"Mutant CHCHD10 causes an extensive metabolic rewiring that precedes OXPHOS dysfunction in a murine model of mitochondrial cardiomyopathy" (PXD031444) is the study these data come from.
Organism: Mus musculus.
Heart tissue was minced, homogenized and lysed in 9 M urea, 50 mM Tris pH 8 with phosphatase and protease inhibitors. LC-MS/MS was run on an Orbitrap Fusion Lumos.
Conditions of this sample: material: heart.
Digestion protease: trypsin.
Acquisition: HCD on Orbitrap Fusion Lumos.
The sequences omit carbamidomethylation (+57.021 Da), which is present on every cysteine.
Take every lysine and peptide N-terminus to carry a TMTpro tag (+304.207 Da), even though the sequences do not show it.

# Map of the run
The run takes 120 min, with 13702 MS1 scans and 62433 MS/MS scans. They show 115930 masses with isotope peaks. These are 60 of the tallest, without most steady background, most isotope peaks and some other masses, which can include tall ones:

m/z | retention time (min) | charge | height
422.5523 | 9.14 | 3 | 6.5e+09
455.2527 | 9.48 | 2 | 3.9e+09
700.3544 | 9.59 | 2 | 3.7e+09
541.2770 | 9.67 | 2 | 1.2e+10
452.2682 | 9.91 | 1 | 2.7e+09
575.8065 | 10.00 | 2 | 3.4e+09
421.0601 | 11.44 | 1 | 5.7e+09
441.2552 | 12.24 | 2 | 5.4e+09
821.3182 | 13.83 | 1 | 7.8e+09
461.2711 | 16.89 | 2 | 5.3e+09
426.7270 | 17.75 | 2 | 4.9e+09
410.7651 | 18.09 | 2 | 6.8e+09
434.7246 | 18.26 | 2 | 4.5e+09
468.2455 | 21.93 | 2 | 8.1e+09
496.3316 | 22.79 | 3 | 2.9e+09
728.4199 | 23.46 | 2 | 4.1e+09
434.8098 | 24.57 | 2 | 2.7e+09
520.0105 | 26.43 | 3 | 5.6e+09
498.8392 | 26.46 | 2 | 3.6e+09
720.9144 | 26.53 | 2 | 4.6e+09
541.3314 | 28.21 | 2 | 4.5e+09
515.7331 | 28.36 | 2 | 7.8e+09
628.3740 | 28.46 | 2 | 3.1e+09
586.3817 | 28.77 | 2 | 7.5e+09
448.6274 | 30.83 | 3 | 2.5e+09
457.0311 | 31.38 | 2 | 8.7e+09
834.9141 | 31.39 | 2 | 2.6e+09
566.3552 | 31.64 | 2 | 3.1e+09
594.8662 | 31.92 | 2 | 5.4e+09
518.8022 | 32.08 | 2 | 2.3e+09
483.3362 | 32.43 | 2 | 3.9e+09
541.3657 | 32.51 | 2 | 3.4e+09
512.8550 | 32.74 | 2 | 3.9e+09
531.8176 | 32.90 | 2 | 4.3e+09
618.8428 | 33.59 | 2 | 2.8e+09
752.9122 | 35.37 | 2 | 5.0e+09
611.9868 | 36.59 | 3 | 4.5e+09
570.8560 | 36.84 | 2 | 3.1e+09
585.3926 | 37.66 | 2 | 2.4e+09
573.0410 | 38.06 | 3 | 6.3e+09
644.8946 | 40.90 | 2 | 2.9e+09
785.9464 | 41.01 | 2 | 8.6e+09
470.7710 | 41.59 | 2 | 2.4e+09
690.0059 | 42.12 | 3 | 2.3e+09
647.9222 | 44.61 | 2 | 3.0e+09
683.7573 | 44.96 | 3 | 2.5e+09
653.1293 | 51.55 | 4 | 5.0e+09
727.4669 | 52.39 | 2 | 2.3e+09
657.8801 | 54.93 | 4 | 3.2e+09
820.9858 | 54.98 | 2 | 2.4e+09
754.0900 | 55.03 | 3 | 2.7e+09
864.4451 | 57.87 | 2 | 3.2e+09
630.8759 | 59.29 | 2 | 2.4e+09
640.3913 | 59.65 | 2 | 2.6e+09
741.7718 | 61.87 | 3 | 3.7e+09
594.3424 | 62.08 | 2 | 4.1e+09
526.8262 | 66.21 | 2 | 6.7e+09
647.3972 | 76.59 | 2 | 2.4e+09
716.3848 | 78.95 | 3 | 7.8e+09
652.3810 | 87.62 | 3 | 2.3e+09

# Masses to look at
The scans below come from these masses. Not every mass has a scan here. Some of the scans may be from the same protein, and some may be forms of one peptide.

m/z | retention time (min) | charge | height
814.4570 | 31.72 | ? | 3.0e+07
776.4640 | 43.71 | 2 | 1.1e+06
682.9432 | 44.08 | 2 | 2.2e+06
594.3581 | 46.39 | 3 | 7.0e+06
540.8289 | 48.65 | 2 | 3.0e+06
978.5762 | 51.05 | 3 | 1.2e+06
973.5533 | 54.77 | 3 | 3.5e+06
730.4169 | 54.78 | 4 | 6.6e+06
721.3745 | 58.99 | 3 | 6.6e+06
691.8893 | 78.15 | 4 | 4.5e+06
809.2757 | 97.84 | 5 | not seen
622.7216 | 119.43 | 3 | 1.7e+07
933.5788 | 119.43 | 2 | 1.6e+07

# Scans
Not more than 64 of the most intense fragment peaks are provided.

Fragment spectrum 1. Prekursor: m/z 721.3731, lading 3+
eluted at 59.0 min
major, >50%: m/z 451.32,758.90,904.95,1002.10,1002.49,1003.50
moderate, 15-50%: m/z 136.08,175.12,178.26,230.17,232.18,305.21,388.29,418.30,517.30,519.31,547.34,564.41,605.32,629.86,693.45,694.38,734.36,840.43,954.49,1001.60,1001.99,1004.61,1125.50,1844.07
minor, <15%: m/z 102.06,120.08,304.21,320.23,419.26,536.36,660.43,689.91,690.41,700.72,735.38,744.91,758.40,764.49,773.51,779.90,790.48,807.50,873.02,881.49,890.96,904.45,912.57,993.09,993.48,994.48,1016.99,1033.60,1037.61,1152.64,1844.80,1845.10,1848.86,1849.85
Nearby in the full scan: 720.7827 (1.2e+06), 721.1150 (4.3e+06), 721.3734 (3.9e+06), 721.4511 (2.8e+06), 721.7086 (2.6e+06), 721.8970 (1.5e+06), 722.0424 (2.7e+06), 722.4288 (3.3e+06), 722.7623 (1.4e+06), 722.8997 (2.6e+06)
Possible sequences:
#1 NADEFEDMVAEKR [fairly confident]
Source protein: Large ribosomal subunit protein uL16 (Rpl10, Q6ZWV3)
Identified fragments:
102.06,immonium E
120.08,immonium F
175.12,y1
304.21,y2^2
305.21,cleaved tag
419.26,b1
519.31,y6^2
605.32,b3
734.36,b4
790.48,y4-17
807.50,y4
1037.61,y6
1125.50,b7
1152.64,y7

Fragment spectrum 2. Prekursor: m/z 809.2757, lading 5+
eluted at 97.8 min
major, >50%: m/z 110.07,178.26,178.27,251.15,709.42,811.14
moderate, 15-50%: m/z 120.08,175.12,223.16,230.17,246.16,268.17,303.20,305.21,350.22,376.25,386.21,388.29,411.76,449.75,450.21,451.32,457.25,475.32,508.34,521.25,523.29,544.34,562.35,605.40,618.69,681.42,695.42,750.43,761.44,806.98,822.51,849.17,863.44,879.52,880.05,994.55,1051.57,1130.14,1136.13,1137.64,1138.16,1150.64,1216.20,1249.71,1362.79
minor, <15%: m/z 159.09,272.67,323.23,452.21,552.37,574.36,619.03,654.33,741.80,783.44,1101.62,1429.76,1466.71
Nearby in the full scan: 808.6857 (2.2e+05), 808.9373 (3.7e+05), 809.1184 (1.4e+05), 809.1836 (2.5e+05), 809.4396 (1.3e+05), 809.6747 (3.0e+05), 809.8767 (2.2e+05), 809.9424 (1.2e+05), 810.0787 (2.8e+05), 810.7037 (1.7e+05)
Possible sequences:
#1 AVSFIGNGVVIHLPGLFEEAEKNEKK [fairly confident]
Source protein: Adenylosuccinate synthetase isozyme 1 (Adss1, P28650)
Identified fragments:
110.07,immonium H
120.08,immonium F
268.17,int. LPG
305.21,cleaved tag
350.22,int. VIH
376.25,b1
451.32,y1
475.32,b2
544.34,b3-18
562.35,b3
681.42,a4
709.42,b4
811.14,y13^3
822.51,b5
879.52,b6
880.05,y7^2
1216.20,y13^2

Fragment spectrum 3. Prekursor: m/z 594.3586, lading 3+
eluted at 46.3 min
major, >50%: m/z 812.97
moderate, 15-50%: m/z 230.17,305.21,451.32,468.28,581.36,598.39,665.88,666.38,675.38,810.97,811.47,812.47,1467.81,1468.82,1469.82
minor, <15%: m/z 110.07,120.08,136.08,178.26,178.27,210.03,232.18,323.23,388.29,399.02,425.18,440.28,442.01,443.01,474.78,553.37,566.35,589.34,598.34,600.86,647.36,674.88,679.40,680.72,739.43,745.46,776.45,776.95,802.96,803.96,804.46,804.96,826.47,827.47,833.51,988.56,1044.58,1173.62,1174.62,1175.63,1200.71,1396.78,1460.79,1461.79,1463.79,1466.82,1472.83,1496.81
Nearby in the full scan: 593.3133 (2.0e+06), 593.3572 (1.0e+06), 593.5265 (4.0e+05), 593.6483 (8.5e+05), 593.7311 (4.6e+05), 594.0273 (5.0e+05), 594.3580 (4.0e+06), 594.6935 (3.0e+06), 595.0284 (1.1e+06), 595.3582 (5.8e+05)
Possible sequences:
#1 YIPNRGPLDK [confident]
Source protein: Large ribosomal subunit protein uL16 (Rpl10, Q6ZWV3)
Identified fragments:
136.08,immonium Y
305.21,cleaved tag
440.28,a1
451.32,y1
468.28,b1
474.78,b5^2
553.37,a2
566.35,y2
581.36,b2
600.86,y8^2
665.88,b9^2
666.38,b9^2 isotope
833.51,y5
988.56,b6-17
1200.71,y8

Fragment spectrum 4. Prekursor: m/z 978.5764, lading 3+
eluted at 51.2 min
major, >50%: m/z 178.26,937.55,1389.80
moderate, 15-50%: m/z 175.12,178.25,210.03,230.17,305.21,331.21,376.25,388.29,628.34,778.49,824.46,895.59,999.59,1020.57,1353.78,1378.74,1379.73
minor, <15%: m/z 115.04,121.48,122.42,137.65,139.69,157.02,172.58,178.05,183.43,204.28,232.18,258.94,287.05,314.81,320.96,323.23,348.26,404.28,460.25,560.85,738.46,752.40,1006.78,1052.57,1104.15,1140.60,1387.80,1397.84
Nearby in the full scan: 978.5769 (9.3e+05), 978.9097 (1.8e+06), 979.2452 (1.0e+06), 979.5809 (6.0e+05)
Possible sequences:
#1 ASKPMKPAASDLPVPAEGVR [confident]
Source protein: Caldesmon 1 (Cald1, E9QA15)
Identified fragments:
175.12,y1
305.21,cleaved tag
331.21,y3
348.26,a1
376.25,b1
460.25,y4
628.34,y6
778.49,b6^2
824.46,y8
895.59,b3
937.55,y9
1052.57,y10
1104.15,b13^2
1378.74,y14
1379.73,y14 isotope

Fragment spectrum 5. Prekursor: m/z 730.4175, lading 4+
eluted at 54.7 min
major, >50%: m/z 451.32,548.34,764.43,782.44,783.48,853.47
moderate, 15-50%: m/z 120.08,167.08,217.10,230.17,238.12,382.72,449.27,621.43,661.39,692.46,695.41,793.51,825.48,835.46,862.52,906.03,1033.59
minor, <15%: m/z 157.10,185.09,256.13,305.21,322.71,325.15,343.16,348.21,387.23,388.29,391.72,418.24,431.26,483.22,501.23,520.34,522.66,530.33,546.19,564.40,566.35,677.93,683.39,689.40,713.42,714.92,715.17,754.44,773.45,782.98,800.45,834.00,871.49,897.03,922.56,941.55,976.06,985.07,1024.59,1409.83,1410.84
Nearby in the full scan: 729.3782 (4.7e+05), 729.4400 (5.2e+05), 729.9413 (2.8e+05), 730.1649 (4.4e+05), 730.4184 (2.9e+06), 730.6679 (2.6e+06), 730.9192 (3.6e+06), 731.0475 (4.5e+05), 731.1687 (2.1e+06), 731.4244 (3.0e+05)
Possible sequences:
#1 GSVFSAPSASGTPNKETAGLK [confident]
Source protein: Caldesmon 1 (Cald1, E9QA15)
Identified fragments:
120.08,immonium F
157.10,int. PS-28
167.08,int. PS-18
185.09,int. PS
238.12,int. SAP-18
256.13,int. SAP
305.21,cleaved tag
343.16,int. SAPS
431.26,b2-18
449.27,b2
451.32,y1
501.23,int. PSASGT
520.34,a3
522.66,y9^3
530.33,b3-18
548.34,b3
564.40,y2
621.43,y3
677.93,y7^2
689.40,y15^3
692.46,y4
695.41,b4
754.44,a5
764.43,b5-18
773.45,int. PNKE
782.44,b5
783.48,y9^2
793.51,y5
825.48,a6
834.00,y10^2
835.46,b6-18
853.47,b6
862.52,y11^2
897.03,y12-18^2
906.03,y12^2
922.56,y6
941.55,y13^2
976.06,y14-18^2
985.07,y14^2
1024.59,y15-18^2
1033.59,y15^2

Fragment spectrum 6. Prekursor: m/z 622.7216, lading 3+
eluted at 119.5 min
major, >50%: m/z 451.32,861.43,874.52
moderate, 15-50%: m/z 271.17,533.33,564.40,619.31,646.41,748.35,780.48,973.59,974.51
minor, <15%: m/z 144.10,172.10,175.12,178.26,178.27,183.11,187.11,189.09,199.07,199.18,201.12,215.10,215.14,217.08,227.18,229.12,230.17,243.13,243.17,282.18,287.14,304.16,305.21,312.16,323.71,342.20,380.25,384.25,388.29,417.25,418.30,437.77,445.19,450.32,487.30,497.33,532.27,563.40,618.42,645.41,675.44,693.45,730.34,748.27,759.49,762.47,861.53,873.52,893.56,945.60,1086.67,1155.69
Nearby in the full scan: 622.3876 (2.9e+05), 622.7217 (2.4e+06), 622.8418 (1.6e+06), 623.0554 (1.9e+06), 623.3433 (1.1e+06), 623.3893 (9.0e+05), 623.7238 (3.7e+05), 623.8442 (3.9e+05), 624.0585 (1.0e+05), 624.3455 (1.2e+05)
Possible sequences:
#1 LDILDVLSEIK [confident]
Source protein: Adenylosuccinate synthetase isozyme 1 (Adss1, P28650)
Identified fragments:
183.11,int. LS-18
187.11,int. DV-28
189.09,int. SE-28
199.07,int. SE-18
199.18,int. IL-28
201.12,int. LS
215.10,int. DV
215.14,int. EI-28
217.08,int. SE
227.18,int. IL
229.12,int. DI
243.13,int. EI
305.21,cleaved tag
342.20,int. DIL
418.30,b1
451.32,y1
533.33,b2
564.40,y2
618.42,a3
646.41,b3
675.44,y3-18
693.45,y3
759.49,b4
762.47,y4-18
780.48,y4
874.52,b5
893.56,y5
945.60,a6
973.59,b6
1086.67,b7
1155.69,b8-18

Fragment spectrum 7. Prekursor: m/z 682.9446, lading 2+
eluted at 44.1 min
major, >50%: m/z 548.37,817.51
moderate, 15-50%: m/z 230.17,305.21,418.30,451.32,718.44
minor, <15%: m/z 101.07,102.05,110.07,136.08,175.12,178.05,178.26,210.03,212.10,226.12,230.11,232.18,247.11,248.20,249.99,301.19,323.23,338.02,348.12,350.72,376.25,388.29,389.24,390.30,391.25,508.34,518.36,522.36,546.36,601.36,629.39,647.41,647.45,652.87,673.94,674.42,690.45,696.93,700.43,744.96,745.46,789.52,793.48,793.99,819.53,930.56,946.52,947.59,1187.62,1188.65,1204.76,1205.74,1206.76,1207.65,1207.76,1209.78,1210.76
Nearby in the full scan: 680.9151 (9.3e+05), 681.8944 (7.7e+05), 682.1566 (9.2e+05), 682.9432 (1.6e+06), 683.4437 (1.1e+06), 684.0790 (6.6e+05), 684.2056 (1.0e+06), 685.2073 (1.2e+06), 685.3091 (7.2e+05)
Possible sequences:
#1 LQTAVPK [confident]
Source protein: Caldesmon 1 (Cald1, E9QA15)
Identified fragments:
101.07,immonium Q
212.10,int. QT-18
230.11,int. QT
305.21,cleaved tag
390.30,a1
418.30,b1
451.32,y1
518.36,a2
546.36,b2
548.37,y2
629.39,b3-18
647.41,b3
673.94,precursor-18^2
690.45,a4
700.43,b4-18
718.44,b4
789.52,a5
817.51,b5
819.53,y5
930.56,y6-17
947.59,y6

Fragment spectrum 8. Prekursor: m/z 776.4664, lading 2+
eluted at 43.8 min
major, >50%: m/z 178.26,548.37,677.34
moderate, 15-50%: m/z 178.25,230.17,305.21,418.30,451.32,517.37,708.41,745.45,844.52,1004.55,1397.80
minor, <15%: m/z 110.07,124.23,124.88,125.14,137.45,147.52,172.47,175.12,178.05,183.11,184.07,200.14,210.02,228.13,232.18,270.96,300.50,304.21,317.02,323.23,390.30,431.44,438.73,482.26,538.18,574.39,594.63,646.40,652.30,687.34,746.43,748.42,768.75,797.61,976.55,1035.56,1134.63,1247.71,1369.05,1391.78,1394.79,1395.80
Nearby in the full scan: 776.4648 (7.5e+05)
Possible sequences:
#1 IVGGNVCPK [confident]
Source protein: Coagulation factor VII (F7, P70375)
Identified fragments:
305.21,cleaved tag
390.30,a1
418.30,b1
451.32,y1
517.37,b2
548.37,y2
574.39,b3
708.41,y3
745.45,b5
844.52,b6
976.55,a7
1004.55,b7
1035.56,y7
1134.63,y8

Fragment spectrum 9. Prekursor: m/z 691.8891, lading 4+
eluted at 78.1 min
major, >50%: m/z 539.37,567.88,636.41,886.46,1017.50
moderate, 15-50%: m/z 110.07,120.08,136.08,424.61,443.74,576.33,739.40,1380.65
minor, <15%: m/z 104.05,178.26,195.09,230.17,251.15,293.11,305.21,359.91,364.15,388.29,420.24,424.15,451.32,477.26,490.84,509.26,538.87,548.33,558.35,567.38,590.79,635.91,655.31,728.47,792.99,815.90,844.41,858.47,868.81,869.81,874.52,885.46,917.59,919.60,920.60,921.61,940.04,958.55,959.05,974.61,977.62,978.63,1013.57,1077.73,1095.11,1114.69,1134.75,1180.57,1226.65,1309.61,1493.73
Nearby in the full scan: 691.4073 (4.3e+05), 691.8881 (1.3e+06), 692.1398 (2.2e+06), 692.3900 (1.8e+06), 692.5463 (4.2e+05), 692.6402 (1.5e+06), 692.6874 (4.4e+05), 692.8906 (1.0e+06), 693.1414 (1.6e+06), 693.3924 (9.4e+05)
Possible sequences:
#1 DGVYFMYEALHGPPKK [confident]
Source protein: Adenylosuccinate synthetase isozyme 1 (Adss1, P28650)
Identified fragments:
104.05,immonium M
110.07,immonium H
120.08,immonium F
136.08,immonium Y
195.09,int. HG
251.15,int. LH
293.11,int. YE
305.21,cleaved tag
359.91,y4^3
364.15,int. YEA
420.24,b1
424.15,int. MYE
424.61,y6^3
451.32,y1
477.26,b2
490.84,y3^2
539.37,y4^2
548.33,a3
567.88,y5^2
576.33,b3
636.41,y6^2
728.47,y8^2
739.40,b4
792.99,y9^2
815.90,b11^2
844.41,b12^2
858.47,a5
874.52,y10^2
886.46,b5
940.04,y11^2
1013.57,y12^2
1017.50,b6
1077.73,y4
1095.11,y13^2
1134.75,y5
1180.57,b7
1309.61,b8
1380.65,b9
1493.73,b10

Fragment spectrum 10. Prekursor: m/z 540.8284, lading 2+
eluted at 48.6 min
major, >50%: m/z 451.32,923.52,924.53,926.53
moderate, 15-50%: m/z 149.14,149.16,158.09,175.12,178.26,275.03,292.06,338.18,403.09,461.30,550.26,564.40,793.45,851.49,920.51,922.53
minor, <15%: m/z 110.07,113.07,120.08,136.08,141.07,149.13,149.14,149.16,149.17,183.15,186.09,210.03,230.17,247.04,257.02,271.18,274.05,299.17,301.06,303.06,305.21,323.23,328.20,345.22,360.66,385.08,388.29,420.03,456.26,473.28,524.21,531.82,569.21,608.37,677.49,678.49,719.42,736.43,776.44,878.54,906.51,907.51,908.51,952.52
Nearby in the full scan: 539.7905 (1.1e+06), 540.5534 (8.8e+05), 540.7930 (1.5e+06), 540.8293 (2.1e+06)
Possible sequences:
#1 GVFQGLR [confident]
Source protein: Platelet glycoprotein V (Gp5, O08742)
Identified fragments:
120.08,immonium F
158.09,y1-17
175.12,y1
271.18,y2-17
305.21,cleaved tag
328.20,y3-17
345.22,y3
456.26,y4-17
461.30,b2
473.28,y4
531.82,precursor-18^2
608.37,b3
719.42,y6
736.43,b4
776.44,b5-17
793.45,b5

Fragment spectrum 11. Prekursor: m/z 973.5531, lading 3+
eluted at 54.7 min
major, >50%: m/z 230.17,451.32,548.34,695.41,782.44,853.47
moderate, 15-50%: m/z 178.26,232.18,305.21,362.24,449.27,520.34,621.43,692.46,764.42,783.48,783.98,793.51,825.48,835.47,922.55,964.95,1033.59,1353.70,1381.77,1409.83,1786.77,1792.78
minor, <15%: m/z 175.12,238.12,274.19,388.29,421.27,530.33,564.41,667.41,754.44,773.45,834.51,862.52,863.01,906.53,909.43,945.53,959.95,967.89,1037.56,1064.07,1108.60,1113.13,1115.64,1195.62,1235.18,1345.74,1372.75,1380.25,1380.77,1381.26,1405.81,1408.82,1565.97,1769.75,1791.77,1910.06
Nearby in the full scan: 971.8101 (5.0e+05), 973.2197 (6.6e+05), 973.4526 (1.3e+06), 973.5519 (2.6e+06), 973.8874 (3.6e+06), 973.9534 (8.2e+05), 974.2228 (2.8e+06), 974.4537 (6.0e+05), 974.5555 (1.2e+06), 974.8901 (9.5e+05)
Same neutral mass as scan 5, in a different charge state and at about the same time. Recurring here: that scan's y2, y3, y4, y5, y6, y9^2, y11^2 and y15^2.
Possible sequences:
#1 GSVFSAPSASGTPNKETAGLK [confident]
Source protein: Caldesmon 1 (Cald1, E9QA15)
Identified fragments:
305.21,cleaved tag
362.24,b1
421.27,a2
449.27,b2
451.32,y1
520.34,a3
530.33,b3-18
548.34,b3
564.41,y2
621.43,y3
667.41,a4
692.46,y4
695.41,b4
754.44,a5
764.42,b5-18
773.45,int. PNKE
782.44,b5
783.48,y9^2
783.98,y9^2 isotope
793.51,y5
825.48,a6
835.47,b6-18
853.47,b6
862.52,y11^2
863.01,y11^2 isotope
922.55,y6
945.53,int. PNKETA
967.89,precursor-17^3
1033.59,y15^2
1037.56,b8
1108.60,b9
1195.62,b10
1353.70,b12

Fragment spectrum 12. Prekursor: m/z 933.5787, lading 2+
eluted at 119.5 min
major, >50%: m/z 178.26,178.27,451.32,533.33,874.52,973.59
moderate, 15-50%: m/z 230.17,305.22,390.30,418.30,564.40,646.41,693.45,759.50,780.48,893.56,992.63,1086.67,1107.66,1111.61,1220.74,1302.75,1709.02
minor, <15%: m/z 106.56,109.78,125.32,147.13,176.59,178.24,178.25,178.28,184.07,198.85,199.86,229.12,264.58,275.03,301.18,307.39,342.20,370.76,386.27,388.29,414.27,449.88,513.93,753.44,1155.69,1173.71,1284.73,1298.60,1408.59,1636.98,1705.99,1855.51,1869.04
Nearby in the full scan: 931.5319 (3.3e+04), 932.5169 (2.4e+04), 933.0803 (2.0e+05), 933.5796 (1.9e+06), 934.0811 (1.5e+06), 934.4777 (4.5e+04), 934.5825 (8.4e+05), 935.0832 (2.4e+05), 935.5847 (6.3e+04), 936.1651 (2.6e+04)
The same neutral mass as scan 6, in a different charge state and at about the same time. The peaks in common include that scan's b5, b6, b7, y1, y2, y3, y4 and y5.
Possible sequences:
#1 LDILDVLSEIK [confident]
Source protein: Adenylosuccinate synthetase isozyme 1 (Adss1, P28650)
Identified fragments:
229.12,int. DI
305.22,cleaved tag
342.20,int. DIL
390.30,a1
418.30,b1
451.32,y1
533.33,b2
564.40,y2
646.41,b3
693.45,y3
759.50,b4
780.48,y4
874.52,b5
893.56,y5
973.59,b6
992.63,y6
1086.67,b7
1107.66,y7
1155.69,b8-18
1173.71,b8
1220.74,y8
1284.73,b9-18
1302.75,b9

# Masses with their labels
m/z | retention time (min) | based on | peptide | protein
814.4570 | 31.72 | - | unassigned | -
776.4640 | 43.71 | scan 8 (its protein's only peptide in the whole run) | IVGGNVCPK | F7 (rests on one peptide)
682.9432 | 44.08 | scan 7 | LQTAVPK | Cald1
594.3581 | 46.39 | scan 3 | YIPNRGPLDK | Rpl10
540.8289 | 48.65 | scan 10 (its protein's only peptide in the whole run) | GVFQGLR | Gp5 (rests on one peptide)
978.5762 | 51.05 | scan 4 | ASKPMKPAASDLPVPAEGVR | Cald1
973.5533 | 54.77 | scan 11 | GSVFSAPSASGTPNKETAGLK | Cald1
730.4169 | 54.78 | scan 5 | GSVFSAPSASGTPNKETAGLK | Cald1
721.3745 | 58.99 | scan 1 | NADEFEDMVAEKR | Rpl10
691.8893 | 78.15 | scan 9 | DGVYFMYEALHGPPKK | Adss1
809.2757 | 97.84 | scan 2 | AVSFIGNGVVIHLPGLFEEAEKNEKK | Adss1
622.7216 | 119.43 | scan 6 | LDILDVLSEIK | Adss1
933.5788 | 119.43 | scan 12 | LDILDVLSEIK | Adss1

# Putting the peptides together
- Scans 1 and 3: 2 peptides of Large ribosomal subunit protein uL16 (Rpl10, Q6ZWV3). These scans cover residues 177-189 and 199-208 of its 214 residues.
- Scans 2, 6, 9 and 12: 3 peptides of Adenylosuccinate synthetase isozyme 1 (Adss1, P28650). These scans cover residues 94-119, 234-249 and 364-374 of its 457 residues.
- Scans 4, 5, 7 and 11: 3 peptides of Caldesmon 1 (Cald1, E9QA15). These scans cover residues 405-411, 666-685 and 694-714 of its 768 residues.